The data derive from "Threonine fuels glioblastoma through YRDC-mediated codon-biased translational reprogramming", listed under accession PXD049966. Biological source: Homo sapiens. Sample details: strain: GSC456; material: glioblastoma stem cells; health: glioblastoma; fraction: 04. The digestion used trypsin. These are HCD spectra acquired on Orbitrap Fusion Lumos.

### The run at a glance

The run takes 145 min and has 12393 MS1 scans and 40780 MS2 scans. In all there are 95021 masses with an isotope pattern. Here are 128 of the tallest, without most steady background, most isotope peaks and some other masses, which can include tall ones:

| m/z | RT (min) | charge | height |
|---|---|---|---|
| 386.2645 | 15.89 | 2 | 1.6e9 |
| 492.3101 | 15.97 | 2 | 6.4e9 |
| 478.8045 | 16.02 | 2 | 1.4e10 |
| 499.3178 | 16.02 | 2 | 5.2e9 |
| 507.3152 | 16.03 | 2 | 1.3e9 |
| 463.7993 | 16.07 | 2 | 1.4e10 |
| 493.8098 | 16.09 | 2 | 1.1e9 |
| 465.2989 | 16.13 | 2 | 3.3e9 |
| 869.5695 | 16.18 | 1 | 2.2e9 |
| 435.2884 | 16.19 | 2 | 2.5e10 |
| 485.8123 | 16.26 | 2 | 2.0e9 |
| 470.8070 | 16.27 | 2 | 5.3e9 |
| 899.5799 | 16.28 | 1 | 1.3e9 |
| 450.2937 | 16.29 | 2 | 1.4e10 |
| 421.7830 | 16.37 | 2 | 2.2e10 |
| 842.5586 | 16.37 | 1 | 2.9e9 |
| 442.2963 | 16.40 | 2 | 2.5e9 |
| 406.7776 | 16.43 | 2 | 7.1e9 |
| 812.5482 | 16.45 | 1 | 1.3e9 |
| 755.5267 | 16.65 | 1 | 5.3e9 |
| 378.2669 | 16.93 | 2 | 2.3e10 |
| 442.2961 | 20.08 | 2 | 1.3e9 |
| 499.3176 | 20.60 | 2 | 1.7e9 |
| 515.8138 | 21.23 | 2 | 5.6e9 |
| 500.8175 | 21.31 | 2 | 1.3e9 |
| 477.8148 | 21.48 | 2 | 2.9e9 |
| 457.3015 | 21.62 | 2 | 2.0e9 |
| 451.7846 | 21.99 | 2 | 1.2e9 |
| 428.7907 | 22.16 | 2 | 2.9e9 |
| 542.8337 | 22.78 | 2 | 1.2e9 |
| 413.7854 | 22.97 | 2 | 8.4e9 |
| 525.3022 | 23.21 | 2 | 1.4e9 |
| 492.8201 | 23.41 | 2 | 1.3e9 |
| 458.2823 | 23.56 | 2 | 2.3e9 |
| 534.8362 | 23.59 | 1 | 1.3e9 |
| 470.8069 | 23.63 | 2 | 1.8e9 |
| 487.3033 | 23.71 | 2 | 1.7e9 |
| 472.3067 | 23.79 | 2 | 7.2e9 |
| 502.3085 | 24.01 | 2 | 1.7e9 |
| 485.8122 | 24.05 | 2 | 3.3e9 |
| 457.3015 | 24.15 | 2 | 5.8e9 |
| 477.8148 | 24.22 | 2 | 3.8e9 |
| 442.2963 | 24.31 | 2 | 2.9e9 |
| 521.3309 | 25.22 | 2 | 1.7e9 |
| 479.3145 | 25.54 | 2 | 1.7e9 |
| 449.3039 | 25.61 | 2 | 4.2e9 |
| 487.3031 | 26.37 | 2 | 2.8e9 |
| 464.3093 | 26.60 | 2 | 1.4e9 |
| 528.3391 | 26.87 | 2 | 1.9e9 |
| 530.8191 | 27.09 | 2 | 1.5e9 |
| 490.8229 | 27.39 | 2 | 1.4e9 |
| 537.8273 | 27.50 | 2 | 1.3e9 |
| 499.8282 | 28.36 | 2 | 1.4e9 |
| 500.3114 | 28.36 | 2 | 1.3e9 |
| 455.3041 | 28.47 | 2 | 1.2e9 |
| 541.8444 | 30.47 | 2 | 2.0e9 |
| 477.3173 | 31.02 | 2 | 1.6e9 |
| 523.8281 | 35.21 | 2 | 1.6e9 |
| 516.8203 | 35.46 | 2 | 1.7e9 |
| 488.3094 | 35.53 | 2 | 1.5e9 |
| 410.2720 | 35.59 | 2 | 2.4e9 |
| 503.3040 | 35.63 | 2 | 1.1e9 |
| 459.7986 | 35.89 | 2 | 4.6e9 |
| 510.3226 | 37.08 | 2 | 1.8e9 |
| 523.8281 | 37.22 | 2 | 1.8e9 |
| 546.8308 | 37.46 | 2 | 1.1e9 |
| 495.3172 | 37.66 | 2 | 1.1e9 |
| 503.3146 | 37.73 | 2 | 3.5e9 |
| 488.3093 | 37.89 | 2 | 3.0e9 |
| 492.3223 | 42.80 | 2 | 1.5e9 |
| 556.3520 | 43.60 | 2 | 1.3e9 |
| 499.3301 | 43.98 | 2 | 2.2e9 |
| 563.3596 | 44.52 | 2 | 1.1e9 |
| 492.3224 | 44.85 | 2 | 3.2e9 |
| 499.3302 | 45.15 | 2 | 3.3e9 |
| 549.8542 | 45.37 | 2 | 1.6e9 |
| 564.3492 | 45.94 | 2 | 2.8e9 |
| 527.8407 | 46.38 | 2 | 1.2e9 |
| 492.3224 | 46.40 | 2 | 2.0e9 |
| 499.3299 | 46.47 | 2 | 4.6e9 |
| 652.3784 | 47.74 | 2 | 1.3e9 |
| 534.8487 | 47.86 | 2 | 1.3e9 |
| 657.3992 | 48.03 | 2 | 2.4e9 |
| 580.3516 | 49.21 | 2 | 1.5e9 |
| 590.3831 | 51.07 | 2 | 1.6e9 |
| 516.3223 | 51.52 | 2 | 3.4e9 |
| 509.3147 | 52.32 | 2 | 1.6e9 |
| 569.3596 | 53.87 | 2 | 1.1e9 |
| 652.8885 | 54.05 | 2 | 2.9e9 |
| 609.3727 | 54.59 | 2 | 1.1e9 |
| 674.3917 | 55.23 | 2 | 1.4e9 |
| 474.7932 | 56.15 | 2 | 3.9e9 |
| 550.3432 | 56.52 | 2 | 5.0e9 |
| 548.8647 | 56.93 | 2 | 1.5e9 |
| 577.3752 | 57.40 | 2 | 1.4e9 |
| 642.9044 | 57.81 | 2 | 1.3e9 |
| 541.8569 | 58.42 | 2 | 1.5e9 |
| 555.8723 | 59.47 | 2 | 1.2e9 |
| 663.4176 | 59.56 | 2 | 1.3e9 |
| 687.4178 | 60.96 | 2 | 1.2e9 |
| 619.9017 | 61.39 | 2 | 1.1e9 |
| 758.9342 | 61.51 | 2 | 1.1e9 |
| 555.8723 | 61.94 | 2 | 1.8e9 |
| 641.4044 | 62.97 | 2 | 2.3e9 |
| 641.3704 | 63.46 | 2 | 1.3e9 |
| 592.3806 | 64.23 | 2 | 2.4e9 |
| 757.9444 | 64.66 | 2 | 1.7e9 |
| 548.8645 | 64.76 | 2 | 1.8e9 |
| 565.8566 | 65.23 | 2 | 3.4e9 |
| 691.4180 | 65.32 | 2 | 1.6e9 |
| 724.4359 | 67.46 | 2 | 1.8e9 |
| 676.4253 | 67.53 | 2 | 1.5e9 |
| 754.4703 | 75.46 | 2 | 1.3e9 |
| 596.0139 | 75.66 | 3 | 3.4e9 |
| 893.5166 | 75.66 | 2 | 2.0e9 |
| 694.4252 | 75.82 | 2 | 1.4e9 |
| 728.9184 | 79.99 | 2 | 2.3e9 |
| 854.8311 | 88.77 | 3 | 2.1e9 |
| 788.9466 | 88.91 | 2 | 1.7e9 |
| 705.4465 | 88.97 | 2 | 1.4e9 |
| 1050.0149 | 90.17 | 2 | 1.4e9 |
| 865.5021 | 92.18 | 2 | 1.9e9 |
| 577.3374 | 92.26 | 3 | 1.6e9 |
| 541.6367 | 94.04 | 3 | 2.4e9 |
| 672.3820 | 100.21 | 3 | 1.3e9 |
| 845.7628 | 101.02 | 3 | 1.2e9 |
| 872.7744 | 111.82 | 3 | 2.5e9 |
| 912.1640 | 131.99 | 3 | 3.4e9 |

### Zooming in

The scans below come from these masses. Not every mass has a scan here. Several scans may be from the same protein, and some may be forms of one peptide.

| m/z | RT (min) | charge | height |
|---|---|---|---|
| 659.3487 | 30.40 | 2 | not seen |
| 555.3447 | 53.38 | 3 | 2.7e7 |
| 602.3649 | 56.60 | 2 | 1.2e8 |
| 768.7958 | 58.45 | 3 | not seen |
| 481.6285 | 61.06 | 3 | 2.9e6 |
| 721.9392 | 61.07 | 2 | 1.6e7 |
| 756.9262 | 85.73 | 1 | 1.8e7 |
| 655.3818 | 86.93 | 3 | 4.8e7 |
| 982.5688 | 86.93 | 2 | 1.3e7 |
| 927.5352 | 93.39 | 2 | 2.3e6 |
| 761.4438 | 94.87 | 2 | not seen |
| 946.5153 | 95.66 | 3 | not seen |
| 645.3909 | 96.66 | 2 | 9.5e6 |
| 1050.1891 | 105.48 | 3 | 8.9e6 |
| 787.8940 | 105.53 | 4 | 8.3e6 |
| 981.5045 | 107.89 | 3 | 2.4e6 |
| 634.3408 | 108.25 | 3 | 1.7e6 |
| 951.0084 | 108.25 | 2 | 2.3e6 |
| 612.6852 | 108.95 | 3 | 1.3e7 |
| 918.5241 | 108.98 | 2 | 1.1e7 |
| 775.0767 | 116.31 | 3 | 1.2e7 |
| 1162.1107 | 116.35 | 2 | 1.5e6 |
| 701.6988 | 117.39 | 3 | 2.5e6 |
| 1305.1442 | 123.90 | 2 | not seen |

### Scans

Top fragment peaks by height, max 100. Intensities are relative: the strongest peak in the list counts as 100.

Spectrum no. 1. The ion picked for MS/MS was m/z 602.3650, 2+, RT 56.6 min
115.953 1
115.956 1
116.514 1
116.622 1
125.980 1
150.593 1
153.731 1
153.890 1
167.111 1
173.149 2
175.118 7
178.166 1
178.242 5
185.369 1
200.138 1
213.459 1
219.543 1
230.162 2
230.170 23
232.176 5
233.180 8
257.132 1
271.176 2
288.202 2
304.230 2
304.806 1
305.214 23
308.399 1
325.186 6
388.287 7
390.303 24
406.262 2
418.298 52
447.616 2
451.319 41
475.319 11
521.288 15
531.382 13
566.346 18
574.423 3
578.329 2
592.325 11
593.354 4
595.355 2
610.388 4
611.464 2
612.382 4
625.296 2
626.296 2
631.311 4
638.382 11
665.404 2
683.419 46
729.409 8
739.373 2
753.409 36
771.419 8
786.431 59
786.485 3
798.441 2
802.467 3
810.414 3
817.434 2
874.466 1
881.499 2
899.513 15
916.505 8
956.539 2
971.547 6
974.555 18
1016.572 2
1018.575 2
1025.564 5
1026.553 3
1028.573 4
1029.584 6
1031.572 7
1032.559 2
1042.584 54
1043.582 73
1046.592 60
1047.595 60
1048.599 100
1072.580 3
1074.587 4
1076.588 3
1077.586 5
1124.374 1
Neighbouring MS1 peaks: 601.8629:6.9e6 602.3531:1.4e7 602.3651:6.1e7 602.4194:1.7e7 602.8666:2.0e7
ID: no confident match

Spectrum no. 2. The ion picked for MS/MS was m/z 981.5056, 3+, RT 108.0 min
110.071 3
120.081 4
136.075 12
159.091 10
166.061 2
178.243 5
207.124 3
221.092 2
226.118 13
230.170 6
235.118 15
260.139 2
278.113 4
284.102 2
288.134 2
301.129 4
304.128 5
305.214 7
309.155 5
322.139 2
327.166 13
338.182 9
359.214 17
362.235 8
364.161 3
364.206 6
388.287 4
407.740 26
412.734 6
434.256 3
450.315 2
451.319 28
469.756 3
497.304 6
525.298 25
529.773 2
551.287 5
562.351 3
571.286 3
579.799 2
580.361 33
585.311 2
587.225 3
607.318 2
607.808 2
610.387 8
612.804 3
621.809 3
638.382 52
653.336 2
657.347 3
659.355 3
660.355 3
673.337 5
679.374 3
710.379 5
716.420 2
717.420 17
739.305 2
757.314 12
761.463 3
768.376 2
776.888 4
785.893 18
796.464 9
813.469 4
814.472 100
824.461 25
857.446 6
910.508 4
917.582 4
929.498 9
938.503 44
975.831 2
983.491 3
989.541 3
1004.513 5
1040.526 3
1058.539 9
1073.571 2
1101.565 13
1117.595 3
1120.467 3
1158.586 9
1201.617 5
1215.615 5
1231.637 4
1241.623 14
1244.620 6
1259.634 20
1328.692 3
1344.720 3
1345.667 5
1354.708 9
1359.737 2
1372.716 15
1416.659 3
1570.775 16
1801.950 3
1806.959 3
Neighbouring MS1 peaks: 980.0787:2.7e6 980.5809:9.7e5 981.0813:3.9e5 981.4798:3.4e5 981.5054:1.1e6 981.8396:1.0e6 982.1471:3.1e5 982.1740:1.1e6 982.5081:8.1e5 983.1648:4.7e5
ID: [TMTpro]-GYIWNYGTLPQTWEDPHEK[TMTpro] - 0.99
Fragment assignments:
y1	451.32
y2	580.36
y3	717.42
y3(2+)	359.21
y4	814.47
y4(2+)	407.74
y5	929.50
y6	1058.54
y6(2+)	529.77
y7	1244.62
y8	1345.67
y8(2+)	673.34
y10	1570.78
y10(2+)	785.89
b1	362.24
b2	525.30
b3	638.38
b4	824.46
b5	938.50
b6	1101.57
b7	1158.59
b8	1259.63
b9	1372.72
y2-18	562.35
y4-18	796.46
y6-18	1040.53
y10-18(2+)	776.89
b8-18	1241.62
b9-18	1354.71
a2	497.30
a3	610.39
a5	910.51
a6	1073.57
a8	1231.64
a9	1344.72
precursor-17(3+)	975.83
internal PH-28	207.12
internal YG	221.09
internal PQ	226.12
internal PH	235.12
internal TW-28	260.14
internal NY	278.11
internal TW	288.13
internal WN	301.13
internal YGT-18	304.13
internal PQT-18	309.16
internal YGT	322.14
internal PQT	327.17
internal PHE	364.16
internal PQTWED	757.31
immonium H	110.07
immonium Y	136.08
immonium W	159.09
tag ion	305.21

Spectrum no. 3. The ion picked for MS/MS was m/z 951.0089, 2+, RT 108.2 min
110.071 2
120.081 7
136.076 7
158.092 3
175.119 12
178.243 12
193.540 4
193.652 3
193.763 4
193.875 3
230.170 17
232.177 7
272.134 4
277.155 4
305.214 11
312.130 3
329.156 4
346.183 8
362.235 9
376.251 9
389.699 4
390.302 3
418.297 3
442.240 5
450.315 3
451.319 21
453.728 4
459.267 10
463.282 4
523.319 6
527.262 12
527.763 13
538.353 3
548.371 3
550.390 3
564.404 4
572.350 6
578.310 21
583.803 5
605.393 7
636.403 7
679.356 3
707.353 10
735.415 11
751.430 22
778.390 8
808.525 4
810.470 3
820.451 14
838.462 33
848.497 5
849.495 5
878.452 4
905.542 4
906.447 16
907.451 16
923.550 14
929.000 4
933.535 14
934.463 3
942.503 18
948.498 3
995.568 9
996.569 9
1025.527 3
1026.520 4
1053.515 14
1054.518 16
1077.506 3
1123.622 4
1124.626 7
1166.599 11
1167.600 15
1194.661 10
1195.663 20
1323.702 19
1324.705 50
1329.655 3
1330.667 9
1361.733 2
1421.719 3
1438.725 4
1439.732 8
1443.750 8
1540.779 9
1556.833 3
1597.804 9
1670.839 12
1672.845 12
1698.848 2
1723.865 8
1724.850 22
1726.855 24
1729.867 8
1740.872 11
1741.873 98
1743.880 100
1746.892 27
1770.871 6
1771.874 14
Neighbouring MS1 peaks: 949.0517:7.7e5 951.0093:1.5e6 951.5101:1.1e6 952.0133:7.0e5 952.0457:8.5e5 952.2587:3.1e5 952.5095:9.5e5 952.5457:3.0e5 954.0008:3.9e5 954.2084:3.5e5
ID: [TMTpro]-GTDEAQFIYILGNR - 0.99
Fragment assignments:
y1	175.12
y3	346.18
y4	459.27
y5	572.35
y6	735.42
y7	848.50
y8	995.57
y9	1123.62
y10	1194.66
y11	1323.70
y12	1438.73
b1	362.24
b2	463.28
b3	578.31
b4	707.35
b5	778.39
b6	906.45
b7	1053.52
b8	1166.60
b9	1329.66
y1-17	158.09
y2-17	272.13
y3-17	329.16
y4-17	442.24
a4	679.36
a6	878.45
a7	1025.53
immonium F	120.08
immonium Y	136.08
tag ion	305.21
y7+i	849.50
b6+i	907.45
y8+i	996.57
b7+i	1054.52
b8+i	1167.60

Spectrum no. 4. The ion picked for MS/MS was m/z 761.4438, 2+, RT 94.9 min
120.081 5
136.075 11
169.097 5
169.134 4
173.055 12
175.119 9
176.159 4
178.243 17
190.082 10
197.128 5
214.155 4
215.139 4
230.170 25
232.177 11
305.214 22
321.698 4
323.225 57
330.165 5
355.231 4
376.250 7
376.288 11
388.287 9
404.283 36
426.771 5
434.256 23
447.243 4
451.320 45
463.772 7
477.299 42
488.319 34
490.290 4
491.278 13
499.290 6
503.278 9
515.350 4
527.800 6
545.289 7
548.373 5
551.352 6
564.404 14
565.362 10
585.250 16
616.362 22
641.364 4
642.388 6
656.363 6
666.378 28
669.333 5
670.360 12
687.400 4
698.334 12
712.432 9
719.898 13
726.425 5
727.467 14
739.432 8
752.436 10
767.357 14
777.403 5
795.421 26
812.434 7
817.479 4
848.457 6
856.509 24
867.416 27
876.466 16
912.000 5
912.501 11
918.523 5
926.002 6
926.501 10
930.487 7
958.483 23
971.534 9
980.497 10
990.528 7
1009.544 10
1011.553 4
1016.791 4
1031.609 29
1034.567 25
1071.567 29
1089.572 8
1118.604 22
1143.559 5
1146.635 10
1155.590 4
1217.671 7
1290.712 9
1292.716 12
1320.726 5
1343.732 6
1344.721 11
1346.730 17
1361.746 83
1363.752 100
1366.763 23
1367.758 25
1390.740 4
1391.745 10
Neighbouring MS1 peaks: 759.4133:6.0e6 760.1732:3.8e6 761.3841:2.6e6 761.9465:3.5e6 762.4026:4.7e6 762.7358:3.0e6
ID: [TMTpro]-VFDEYLK[TMTpro] - 0.99
Fragment assignments:
y1	451.32
y2	564.40
y3	727.47
y4	856.51
y5	971.53
y6	1118.60
b1	404.28
b2	551.35
b3	666.38
b4	795.42
b5	958.48
b6	1071.57
b4-18	777.40
a1	376.29
a5	930.49
precursor-18(2+)	752.44
immonium F	120.08
immonium Y	136.08
tag ion	305.21

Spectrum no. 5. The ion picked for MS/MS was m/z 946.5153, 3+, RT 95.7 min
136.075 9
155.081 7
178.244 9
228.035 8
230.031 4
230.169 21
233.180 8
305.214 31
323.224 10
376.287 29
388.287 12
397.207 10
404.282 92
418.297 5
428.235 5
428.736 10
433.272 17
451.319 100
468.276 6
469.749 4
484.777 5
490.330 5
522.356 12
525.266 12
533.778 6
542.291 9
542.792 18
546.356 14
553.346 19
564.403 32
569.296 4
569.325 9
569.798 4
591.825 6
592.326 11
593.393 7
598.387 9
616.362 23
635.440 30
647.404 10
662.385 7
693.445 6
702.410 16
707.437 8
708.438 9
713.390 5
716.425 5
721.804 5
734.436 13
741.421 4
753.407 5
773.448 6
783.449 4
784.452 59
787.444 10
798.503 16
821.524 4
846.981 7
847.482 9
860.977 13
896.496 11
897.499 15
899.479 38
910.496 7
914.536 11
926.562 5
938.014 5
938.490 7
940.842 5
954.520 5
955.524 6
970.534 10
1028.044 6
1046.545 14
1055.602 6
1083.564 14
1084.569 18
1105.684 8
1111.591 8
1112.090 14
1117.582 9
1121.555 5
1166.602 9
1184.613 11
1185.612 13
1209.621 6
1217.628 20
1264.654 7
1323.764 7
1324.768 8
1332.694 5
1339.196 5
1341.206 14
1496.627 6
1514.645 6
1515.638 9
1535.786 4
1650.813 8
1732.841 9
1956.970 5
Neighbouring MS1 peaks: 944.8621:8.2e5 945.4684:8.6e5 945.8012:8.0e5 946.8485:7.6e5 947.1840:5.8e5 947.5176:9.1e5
ID: [TMTpro]-VPDGK[TMTpro]PENQFAFN[Deamidated]GEFK[TMTpro] - 0.99
Fragment assignments:
y1	451.32
y2	598.39
y4	784.45
y5	899.48
y6	1046.55
y7	1117.58
y8	1264.65
y12	1732.84
y14(2+)	1111.59
y16(2+)	1217.63
b1	404.28
b3	616.36
b5	1105.68
b5(2+)	553.35
b9(2+)	787.44
b10(2+)	860.98
b11(2+)	896.50
a1	376.29
precursor-17(3+)	940.84
internal GK[TMTpro]	490.33
internal PDGK[TMTpro]	702.41
internal GK[TMTpro]PE	716.43
internal K[TMTpro]PEN	773.45
tag ion	305.21
y14(2+)+i	1112.09

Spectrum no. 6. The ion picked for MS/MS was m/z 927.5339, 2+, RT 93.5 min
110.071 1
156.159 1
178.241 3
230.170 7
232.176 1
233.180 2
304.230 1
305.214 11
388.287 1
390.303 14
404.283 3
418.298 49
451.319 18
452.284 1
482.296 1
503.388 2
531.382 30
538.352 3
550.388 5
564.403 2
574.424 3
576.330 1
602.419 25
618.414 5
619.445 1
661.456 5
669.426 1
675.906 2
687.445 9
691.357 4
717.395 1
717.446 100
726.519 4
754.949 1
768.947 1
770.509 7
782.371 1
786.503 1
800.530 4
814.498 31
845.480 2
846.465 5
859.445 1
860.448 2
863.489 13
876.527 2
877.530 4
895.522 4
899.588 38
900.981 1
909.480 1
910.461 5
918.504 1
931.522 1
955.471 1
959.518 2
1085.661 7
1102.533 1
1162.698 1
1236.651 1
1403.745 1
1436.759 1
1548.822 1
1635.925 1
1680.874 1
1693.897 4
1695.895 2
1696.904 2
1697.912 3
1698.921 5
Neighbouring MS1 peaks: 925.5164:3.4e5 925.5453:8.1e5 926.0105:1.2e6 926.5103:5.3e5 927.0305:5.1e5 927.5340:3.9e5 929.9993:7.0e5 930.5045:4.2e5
ID: [TMTpro]-ILSC[Trioxidation]GEVIHVK[TMTpro] - 0.90
Fragment assignments:
y1	451.32
y2	550.39
y3	687.45
y4	800.53
y7	1085.66
y8	1236.65
y10	1436.76
b1	418.30
b2	531.38
b3	618.41
b6	955.47
b10	1403.75
a1	390.30
a2	503.39
immonium H	110.07
tag ion	305.21

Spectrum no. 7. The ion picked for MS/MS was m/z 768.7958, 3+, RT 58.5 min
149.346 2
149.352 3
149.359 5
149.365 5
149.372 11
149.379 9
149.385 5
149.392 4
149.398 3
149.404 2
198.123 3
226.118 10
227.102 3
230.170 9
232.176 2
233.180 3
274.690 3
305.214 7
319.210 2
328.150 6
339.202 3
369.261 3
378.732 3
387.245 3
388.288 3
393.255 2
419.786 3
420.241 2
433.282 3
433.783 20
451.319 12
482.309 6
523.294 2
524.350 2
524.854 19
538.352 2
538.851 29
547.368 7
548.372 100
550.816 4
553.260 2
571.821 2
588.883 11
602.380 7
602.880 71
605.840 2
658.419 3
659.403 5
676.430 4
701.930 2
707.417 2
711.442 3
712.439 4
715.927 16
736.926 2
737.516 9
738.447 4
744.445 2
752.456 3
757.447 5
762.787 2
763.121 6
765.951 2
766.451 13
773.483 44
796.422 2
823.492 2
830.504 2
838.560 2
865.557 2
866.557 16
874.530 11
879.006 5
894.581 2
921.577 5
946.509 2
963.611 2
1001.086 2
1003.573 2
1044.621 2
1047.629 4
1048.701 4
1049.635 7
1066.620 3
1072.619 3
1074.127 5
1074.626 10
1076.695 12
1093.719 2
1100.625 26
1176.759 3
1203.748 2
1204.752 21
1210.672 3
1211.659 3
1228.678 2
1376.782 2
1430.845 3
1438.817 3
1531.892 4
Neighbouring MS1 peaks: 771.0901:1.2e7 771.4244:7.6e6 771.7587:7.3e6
ID: [TMTpro]-K[TMTpro]EPIQPETPQPK[TMTpro] - 0.99
Fragment assignments:
y1	451.32
y2	548.37
y2(2+)	274.69
y3	676.43
y4	773.48
y4(2+)	387.25
y5	874.53
y6	1003.57
y7	1100.63
y7(2+)	550.82
y8	1228.68
y10	1438.82
y11(3+)	523.29
b1	737.52
b1(2+)	369.26
b2	866.56
b2(2+)	433.78
b3	963.61
b3(2+)	482.31
b4	1076.70
b4(2+)	538.85
b5	1204.75
b5(2+)	602.88
b7	1430.85
b7(2+)	715.93
b8	1531.89
b8(2+)	766.45
b10(2+)	879.01
y3-18	658.42
y3-17	659.40
y4-17(2+)	378.73
y8-18	1210.67
y8-17	1211.66
y8-18(2+)	605.84
b7-17(2+)	707.42
b8-18(2+)	757.45
a2	838.56
a4	1048.70
a5	1176.76
precursor-18(3+)	762.79
precursor-17(3+)	763.12
internal QP-28	198.12
internal QP	226.12
internal EP	227.10
internal PET	328.15
internal PIQ	339.20
internal PETPQ	553.26
tag ion	305.21

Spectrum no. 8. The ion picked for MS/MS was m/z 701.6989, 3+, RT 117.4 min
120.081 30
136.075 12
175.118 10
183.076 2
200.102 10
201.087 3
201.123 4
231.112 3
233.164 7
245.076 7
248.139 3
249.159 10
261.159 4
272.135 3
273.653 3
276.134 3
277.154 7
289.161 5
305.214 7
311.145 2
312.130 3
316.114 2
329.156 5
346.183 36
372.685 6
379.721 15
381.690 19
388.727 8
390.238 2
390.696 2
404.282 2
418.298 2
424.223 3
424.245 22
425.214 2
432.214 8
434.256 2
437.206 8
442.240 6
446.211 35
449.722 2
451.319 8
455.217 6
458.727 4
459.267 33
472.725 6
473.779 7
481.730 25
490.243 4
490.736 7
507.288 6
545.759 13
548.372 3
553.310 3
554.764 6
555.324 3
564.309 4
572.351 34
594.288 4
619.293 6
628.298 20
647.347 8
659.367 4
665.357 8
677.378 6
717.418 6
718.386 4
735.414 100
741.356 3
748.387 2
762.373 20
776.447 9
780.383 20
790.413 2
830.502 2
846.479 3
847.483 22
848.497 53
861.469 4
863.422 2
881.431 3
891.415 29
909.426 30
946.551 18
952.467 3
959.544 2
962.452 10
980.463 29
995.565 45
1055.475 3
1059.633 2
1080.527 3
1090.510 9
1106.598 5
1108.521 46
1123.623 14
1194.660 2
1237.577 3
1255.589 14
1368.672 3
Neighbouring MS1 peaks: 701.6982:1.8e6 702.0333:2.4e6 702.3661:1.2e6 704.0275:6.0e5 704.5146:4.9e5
Compared with scan 3, the neutral mass is about 202.07 Da heavier. Recurring here: that scan's y3, y4, y5, y6, y7, y8, y9 and y10. Moved by the same mass: that scan's b1 to 564.31 (b2 here), b2 to 665.36 (b3 here), b3 to 780.38 (b4 here), b4 to 909.43 (b5 here), b5 to 980.46 (b6 here).
ID: [TMTpro]-W[Oxidation]GTDEAQFIYILGNR - 0.90
Fragment assignments:
y1	175.12
y2	289.16
y3	346.18
y4	459.27
y5	572.35
y6	735.41
y7	848.50
y8	995.57
y9	1123.62
y10	1194.66
b1	507.29
b2	564.31
b3	665.36
b4	780.38
b5	909.43
b6	980.46
b7	1108.52
b8	1255.59
b9	1368.67
y2-17	272.14
y3-17	329.16
y4-17	442.24
y5-17	555.32
y6-17	718.39
y9-17	1106.60
b3-18	647.35
b4-18	762.37
b5-18	891.42
b6-18	962.45
b7-18	1090.51
b8-18	1237.58
a5	881.43
a6	952.47
a7	1080.53
internal EA-18	183.08
internal AQ	200.10
internal EA	201.09
internal FI-28	233.16
internal DE	245.08
internal QF-28	248.14
internal IY-28	249.16
internal FI	261.16
internal QF	276.13
internal IY	277.15
internal DEA	316.11
internal IYI	390.24
internal FIY	424.22
immonium F	120.08
immonium Y	136.08
tag ion	305.21

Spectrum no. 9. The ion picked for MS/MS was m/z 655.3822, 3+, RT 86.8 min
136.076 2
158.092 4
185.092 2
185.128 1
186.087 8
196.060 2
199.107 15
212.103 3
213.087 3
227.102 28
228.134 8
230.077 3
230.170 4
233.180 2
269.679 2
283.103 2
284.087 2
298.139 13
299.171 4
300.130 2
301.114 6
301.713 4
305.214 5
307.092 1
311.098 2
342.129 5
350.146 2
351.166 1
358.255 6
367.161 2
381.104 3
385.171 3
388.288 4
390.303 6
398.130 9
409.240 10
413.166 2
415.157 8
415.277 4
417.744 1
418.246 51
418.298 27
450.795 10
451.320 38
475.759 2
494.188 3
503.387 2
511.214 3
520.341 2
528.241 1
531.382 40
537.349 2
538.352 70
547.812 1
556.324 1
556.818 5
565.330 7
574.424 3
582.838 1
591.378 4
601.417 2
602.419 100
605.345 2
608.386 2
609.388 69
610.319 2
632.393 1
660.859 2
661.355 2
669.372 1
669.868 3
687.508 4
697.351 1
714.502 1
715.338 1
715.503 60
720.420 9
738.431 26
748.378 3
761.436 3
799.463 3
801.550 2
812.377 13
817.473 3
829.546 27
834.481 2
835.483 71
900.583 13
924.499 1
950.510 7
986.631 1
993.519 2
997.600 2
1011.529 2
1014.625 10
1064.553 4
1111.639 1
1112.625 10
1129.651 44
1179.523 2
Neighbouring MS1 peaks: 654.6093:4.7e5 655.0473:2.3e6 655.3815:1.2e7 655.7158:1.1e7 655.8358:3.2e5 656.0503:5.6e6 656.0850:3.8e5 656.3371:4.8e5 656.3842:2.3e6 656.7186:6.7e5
ID: [TMTpro]-LIAINANDPEASK[TMTpro] - 0.99
Fragment assignments:
y1	451.32
y2	538.35
y2(2+)	269.68
y3	609.39
y4	738.43
y5	835.48
y5(2+)	418.25
y6	950.51
y6(2+)	475.76
y7	1064.55
b1	418.30
b2	531.38
b3	602.42
b4	715.50
b5	829.55
b6	900.58
b7	1014.63
b8	1129.65
y2-18	520.34
y3-18	591.38
y4-18	720.42
y5-18	817.47
y5-18(2+)	409.24
b7-17	997.60
b8-18	1111.64
b8-17	1112.63
a1	390.30
a2	503.39
a3	574.42
a4	687.51
a5	801.55
a7	986.63
internal NA-28	158.09
internal DP-28	185.09
internal IA	185.13
internal NA	186.09
internal PE-28	199.11
internal DP	213.09
internal PE	227.10
internal IN	228.13
internal ND	230.08
internal PEA	298.14
internal AIN	299.17
internal NAN	300.13
internal AND	301.11
internal DPE	342.13
internal PEAS	385.17
internal DPEA	413.17
internal NAND	415.16
tag ion	305.21

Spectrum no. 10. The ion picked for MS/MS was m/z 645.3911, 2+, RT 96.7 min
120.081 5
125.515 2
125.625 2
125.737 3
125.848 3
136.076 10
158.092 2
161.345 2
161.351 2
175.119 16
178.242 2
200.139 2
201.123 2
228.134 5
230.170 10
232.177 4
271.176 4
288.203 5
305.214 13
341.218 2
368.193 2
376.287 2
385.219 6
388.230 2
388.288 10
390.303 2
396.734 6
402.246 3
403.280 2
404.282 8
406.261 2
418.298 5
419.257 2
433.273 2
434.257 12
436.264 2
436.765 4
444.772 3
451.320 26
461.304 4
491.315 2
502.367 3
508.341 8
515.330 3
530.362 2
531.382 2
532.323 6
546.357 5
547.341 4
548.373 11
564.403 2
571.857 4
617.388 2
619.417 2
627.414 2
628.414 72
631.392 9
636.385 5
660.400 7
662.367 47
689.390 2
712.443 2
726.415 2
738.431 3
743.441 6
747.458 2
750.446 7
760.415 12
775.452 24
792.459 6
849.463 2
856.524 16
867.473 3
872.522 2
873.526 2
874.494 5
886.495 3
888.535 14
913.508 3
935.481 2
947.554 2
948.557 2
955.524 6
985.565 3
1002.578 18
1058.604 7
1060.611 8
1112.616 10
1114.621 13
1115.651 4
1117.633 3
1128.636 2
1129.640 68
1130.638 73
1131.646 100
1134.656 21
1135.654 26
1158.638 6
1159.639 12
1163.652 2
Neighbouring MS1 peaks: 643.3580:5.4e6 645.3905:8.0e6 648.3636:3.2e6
ID: [TMTpro]-EIDLLNIR - 0.99
Fragment assignments:
y1	175.12
y2	288.20
y3	402.25
y4	515.33
y5	628.41
y6	743.44
y7	856.52
b1	434.26
b2	547.34
b3	662.37
b4	775.45
b5	888.54
b6	1002.58
y1-17	158.09
y2-17	271.18
y3-17	385.22
y6-17	726.42
a1	406.26
a4	747.46
precursor-18(2+)	636.39
internal LLN	341.22
tag ion	305.21

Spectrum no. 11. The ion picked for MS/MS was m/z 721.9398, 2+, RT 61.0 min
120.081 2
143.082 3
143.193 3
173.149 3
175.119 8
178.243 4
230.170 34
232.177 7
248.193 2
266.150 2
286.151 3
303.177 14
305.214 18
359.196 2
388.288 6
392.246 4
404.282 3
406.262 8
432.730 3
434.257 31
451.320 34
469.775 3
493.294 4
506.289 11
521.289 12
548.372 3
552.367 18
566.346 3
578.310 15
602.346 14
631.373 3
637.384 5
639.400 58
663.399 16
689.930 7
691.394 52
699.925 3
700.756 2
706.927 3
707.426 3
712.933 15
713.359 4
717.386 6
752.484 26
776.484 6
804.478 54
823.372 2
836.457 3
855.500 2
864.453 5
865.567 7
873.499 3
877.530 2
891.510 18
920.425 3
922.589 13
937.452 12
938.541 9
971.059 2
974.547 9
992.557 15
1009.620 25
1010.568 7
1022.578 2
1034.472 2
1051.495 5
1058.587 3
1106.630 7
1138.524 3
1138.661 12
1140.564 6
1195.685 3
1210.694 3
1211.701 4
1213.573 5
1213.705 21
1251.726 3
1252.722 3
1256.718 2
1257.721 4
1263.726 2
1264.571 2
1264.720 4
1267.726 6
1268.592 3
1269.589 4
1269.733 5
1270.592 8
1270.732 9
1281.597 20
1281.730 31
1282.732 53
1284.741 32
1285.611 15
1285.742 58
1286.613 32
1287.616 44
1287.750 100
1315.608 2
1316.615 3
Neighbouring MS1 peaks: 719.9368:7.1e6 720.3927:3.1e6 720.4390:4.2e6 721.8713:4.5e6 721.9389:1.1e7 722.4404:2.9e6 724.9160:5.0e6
ID: [TMTpro]-ESGLISTK[TMTpro] - 0.99
Fragment assignments:
y1	451.32
y2	552.37
y3	639.40
y4	752.48
y5	865.57
y6	922.59
y7	1009.62
b1	434.26
b2	521.29
b3	578.31
b4	691.39
b5	804.48
b6	891.51
b7	992.56
b6-18	873.50
b7-18	974.55
a1	406.26
a2	493.29
a4	663.40
a5	776.48
precursor-18(2+)	712.93
tag ion	305.21

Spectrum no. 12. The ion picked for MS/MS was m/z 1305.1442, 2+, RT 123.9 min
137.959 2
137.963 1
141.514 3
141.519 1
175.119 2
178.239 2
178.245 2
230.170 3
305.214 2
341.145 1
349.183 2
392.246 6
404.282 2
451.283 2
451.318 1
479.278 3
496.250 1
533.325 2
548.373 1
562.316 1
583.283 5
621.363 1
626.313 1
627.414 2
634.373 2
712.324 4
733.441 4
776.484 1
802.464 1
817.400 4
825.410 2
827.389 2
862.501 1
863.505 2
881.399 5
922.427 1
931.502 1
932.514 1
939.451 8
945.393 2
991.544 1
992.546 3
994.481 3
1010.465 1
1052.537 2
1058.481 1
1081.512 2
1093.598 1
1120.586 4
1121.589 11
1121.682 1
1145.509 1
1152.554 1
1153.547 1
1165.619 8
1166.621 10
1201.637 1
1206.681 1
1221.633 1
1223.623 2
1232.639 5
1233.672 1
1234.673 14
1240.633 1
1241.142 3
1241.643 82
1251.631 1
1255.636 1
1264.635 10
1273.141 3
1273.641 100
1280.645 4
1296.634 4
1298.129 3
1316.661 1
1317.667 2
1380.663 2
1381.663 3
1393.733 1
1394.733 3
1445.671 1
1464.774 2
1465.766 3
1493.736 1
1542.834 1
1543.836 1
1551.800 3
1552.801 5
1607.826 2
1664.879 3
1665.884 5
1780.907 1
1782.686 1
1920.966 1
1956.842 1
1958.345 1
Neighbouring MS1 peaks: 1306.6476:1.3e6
ID: [TMTpro]-SSM[Oxidation]GM[Oxidation]DISAIDLINIESFSSR - 0.99
Fragment assignments:
y1	175.12
y3	349.18
y4	496.25
y5	583.28
y6	712.32
y7	825.41
y8	939.45
y9	1052.54
y10	1165.62
y11	1280.65
y12	1393.73
y13	1464.77
y14	1551.80
y15	1664.88
b1	392.25
b2	479.28
b3	626.31
b6	945.39
b7	1058.48
b8	1145.51
y8-17	922.43
b3-64	562.32
b6-64	881.40
b7-64	994.48
b8-64	1081.51
b9-64	1152.55
b11-64	1380.66
b12-64	1493.74
a2	451.28
precursor-64(2+)	1273.14
precursor-17(2+)	1296.63
tag ion	305.21
b9-64+i	1153.55
y10+i	1166.62
b11-64+i	1381.66
y13+i	1465.77
y14+i	1552.80
y15+i	1665.88

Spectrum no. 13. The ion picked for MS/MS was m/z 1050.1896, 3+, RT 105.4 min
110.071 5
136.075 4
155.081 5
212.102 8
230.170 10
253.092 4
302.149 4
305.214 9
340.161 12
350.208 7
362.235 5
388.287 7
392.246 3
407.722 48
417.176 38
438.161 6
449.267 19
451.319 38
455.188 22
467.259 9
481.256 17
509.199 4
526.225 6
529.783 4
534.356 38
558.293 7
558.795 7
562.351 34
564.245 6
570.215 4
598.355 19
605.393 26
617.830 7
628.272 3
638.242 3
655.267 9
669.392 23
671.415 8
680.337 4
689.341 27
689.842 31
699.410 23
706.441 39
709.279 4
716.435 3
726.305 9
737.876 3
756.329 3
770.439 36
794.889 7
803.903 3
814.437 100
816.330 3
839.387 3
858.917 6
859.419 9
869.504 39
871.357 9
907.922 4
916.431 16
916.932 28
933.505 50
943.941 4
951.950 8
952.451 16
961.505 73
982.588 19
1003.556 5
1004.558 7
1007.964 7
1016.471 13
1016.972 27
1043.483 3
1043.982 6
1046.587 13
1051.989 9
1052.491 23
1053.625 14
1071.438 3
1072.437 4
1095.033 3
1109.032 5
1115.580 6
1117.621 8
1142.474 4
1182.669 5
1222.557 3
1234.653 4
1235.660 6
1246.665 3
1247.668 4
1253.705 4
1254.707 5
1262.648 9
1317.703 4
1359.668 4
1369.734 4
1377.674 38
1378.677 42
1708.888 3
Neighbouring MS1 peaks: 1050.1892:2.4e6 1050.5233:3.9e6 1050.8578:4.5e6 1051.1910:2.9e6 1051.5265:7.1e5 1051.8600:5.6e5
ID: [TMTpro]-GSIHDFPGFDPNQDAEALYTAM[Oxidation]K[TMTpro] - 0.99
Fragment assignments:
y1	451.32
y2	598.36
y3	669.39
y4	770.44
y5	933.51
y5(2+)	467.26
y6	1046.59
y7	1117.62
y8	1246.67
y9	1317.70
b1	362.24
b2	449.27
b3	562.35
b4	699.41
b4(2+)	350.21
b5	814.44
b5(2+)	407.72
b6	961.51
b6(2+)	481.26
b7(2+)	529.78
b8	1115.58
b8(2+)	558.29
b9	1262.65
b10	1377.67
b10(2+)	689.34
b12(2+)	794.89
b13(2+)	858.92
b14(2+)	916.43
b15(2+)	951.95
b16(2+)	1016.47
b17(2+)	1051.99
y3-64	605.39
y4-64	706.44
y5-64	869.50
y6-64	982.59
y7-64	1053.63
y8-64	1182.67
y9-64	1253.71
b10-18	1359.67
b10-18(2+)	680.34
b14-17(2+)	907.92
b16-17(2+)	1007.96
b17-17(2+)	1043.48
a3	534.36
a4	671.42
a9	1234.65
internal PG	155.08
internal PN	212.10
internal HD	253.09
internal FPG	302.15
internal PNQ	340.16
internal DFPG	417.18
internal DPNQ	455.19
internal PNQDA	526.23
internal PGFDPN	628.27
internal PNQDAE	655.27
immonium H	110.07
immonium Y	136.08
tag ion	305.21
b8(2+)+i	558.80
b10(2+)+i	689.84
b13(2+)+i	859.42
b14(2+)+i	916.93
b15(2+)+i	952.45
b16(2+)+i	1016.97
b17-17(2+)+i	1043.98
b17(2+)+i	1052.49
a9+i	1235.66
y8+i	1247.67
y9-64+i	1254.71
b10+i	1378.68

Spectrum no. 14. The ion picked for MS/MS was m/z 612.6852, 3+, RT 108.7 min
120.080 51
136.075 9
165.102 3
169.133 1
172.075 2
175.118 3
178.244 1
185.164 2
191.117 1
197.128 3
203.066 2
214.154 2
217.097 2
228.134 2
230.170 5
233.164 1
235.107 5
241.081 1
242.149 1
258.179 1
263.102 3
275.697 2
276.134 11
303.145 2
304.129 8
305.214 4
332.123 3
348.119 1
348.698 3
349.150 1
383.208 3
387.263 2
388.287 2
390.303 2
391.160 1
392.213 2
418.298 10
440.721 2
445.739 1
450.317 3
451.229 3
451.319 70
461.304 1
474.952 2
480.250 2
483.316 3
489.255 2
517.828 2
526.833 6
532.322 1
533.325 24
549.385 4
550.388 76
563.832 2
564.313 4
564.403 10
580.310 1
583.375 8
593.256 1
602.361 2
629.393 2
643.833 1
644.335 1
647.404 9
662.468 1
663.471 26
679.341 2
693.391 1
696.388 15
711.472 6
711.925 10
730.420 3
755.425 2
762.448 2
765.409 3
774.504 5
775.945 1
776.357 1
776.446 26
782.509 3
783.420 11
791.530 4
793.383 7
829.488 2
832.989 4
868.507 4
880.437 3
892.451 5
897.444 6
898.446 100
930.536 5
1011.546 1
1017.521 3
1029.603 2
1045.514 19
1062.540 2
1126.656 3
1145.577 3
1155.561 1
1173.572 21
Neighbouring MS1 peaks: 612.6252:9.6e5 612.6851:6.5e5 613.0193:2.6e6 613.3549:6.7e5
ID: [TMTpro]-LDYSDFQIVK[TMTpro] - 0.99
Fragment assignments:
y1	451.32
y2	550.39
y2(2+)	275.70
y3	663.47
y4	791.53
b1	418.30
b2	533.33
b3	696.39
b4	783.42
b5	898.45
b6	1045.51
b7	1173.57
y4-17	774.50
b4-18	765.41
b5-18	880.44
b7-18	1155.56
a1	390.30
a4	755.43
a6	1017.52
a7	1145.58
internal SD	203.07
internal QI-28	214.15
internal DF-28	235.11
internal QI	242.15
internal DF	263.10
internal FQ	276.13
internal DFQ	391.16
immonium F	120.08
immonium Y	136.08
tag ion	305.21

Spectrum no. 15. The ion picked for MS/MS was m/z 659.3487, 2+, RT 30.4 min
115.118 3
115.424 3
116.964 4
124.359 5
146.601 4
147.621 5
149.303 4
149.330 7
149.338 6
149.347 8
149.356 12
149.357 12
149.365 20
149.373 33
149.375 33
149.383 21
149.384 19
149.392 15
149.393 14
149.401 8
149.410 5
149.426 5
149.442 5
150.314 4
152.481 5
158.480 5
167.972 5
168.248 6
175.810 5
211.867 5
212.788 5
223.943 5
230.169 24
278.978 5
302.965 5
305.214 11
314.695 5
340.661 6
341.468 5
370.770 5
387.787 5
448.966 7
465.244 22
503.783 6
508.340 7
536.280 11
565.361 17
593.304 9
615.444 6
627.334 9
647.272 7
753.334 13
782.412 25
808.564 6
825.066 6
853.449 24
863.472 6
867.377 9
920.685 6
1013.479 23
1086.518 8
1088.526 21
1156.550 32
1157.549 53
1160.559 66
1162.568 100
ID: [TMTpro]-C[Carbamidomethyl]AGC[Carbamidomethyl]GGK[TMTpro] - 0.99
Fragment assignments:
y2	508.34
y3	565.36
y5	782.41
y6	853.45
b1	465.24
b2	536.28
b3	593.30
b4	753.33
b6	867.38
tag ion	305.21

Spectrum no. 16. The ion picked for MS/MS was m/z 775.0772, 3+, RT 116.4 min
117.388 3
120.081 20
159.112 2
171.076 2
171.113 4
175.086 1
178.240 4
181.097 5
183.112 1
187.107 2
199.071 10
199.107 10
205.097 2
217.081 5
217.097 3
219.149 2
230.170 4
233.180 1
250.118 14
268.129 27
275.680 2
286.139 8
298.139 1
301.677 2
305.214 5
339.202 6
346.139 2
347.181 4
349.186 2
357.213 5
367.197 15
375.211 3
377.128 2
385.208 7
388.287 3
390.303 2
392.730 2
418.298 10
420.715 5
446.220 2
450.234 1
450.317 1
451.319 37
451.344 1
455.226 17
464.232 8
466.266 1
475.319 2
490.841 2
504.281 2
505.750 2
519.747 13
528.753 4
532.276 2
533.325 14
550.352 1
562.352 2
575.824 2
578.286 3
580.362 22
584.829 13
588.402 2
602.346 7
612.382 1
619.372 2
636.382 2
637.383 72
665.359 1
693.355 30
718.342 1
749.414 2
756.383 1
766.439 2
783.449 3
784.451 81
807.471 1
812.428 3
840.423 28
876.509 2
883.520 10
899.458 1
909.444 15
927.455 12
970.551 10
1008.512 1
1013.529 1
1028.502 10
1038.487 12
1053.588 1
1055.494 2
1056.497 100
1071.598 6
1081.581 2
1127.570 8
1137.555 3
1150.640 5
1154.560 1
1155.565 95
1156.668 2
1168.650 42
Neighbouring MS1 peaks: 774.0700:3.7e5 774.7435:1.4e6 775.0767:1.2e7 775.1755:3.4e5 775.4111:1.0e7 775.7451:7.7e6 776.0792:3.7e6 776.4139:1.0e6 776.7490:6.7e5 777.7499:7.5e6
ID: [TMTpro]-IDC[Carbamidomethyl]FSEVPTSVFGEK[TMTpro] - 0.99
Fragment assignments:
y1	451.32
y2	580.36
y3	637.38
y4	784.45
y4(2+)	392.73
y5	883.52
y6	970.55
y7	1071.60
y8	1168.65
y8(2+)	584.83
b1	418.30
b2	533.33
b3	693.36
b4	840.42
b5	927.46
b6	1056.50
b7	1155.57
y2-18	562.35
y3-18	619.37
y4-18	766.44
y7-18	1053.59
y8-18	1150.64
y8-18(2+)	575.82
b5-18	909.44
b6-18	1038.49
b7-18	1137.56
a1	390.30
a3	665.36
a4	812.43
a5	899.46
a6	1028.50
a7	1127.57
internal SV-28	159.11
internal PT-28	171.11
internal PT-18	181.10
internal SV	187.11
internal SE-18	199.07
internal PT	199.11
internal FG	205.10
internal SE	217.08
internal PTS-18	268.13
internal PTS	286.14
internal VPTS	385.21
internal PTSVF	532.28
immonium F	120.08
tag ion	305.21

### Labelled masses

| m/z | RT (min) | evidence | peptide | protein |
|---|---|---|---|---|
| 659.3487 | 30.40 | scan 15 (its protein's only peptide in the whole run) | [TMTpro]-C[Carbamidomethyl]AGC[Carbamidomethyl]GGK[TMTpro] | LHX9 (or a close relative) (rests on one peptide) |
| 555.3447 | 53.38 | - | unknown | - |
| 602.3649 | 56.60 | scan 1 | unknown | - |
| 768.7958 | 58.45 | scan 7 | [TMTpro]-K[TMTpro]EPIQPETPQPK[TMTpro] | PRIM2 |
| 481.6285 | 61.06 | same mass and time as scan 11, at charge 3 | [TMTpro]-ESGLISTK[TMTpro] | PAK1IP1 |
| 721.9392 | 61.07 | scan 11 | [TMTpro]-ESGLISTK[TMTpro] | PAK1IP1 |
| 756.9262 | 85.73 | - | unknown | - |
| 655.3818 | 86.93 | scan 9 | [TMTpro]-LIAINANDPEASK[TMTpro] | PPA2 |
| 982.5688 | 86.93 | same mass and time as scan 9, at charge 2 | [TMTpro]-LIAINANDPEASK[TMTpro] | PPA2 |
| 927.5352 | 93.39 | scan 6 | [TMTpro]-ILSC[Trioxidation]GEVIHVK[TMTpro] | PPA2 |
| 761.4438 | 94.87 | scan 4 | [TMTpro]-VFDEYLK[TMTpro] | ANXA6 |
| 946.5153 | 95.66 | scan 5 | [TMTpro]-VPDGK[TMTpro]PENQFAFN[Deamidated]GEFK[TMTpro] | PPA2 |
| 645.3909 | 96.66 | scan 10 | [TMTpro]-EIDLLNIR | ANXA6 |
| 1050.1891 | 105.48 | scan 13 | [TMTpro]-GSIHDFPGFDPNQDAEALYTAM[Oxidation]K[TMTpro] | ANXA6 |
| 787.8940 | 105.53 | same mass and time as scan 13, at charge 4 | [TMTpro]-GSIHDFPGFDPNQDAEALYTAM[Oxidation]K[TMTpro] | ANXA6 |
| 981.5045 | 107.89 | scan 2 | [TMTpro]-GYIWNYGTLPQTWEDPHEK[TMTpro] | PPA2 |
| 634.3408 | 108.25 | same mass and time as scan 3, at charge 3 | [TMTpro]-GTDEAQFIYILGNR | ANXA6 |
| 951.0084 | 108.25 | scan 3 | [TMTpro]-GTDEAQFIYILGNR | ANXA6 |
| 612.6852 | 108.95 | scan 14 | [TMTpro]-LDYSDFQIVK[TMTpro] | ACYP1 |
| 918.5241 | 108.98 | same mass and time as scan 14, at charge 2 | [TMTpro]-LDYSDFQIVK[TMTpro] | ACYP1 |
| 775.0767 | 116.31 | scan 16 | [TMTpro]-IDC[Carbamidomethyl]FSEVPTSVFGEK[TMTpro] | NOP56 |
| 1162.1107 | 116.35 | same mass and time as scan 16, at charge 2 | [TMTpro]-IDC[Carbamidomethyl]FSEVPTSVFGEK[TMTpro] | NOP56 |
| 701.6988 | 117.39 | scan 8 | [TMTpro]-W[Oxidation]GTDEAQFIYILGNR | ANXA6 |
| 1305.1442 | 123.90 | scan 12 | [TMTpro]-SSM[Oxidation]GM[Oxidation]DISAIDLINIESFSSR | NOP56 |

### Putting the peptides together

- Scans 2, 5, 6 and 9: 4 peptides of Inorganic pyrophosphatase 2, mitochondrial (PPA2, Q9H2U2). These scans cover residues 137-155, 177-187, 204-216 and 243-259 of its 334 residues.
- Scans 3, 4, 8, 10 and 13: 5 peptides of Annexin A6 (ANXA6, P08133). These scans cover residues 12-34, 192-206, 214-220 and 631-638 of its 673 residues.
- Scans 12 and 16: 2 peptides of Nucleolar protein 56 (NOP56, O00567). These scans cover residues 250-270 and 382-396 of its 594 residues.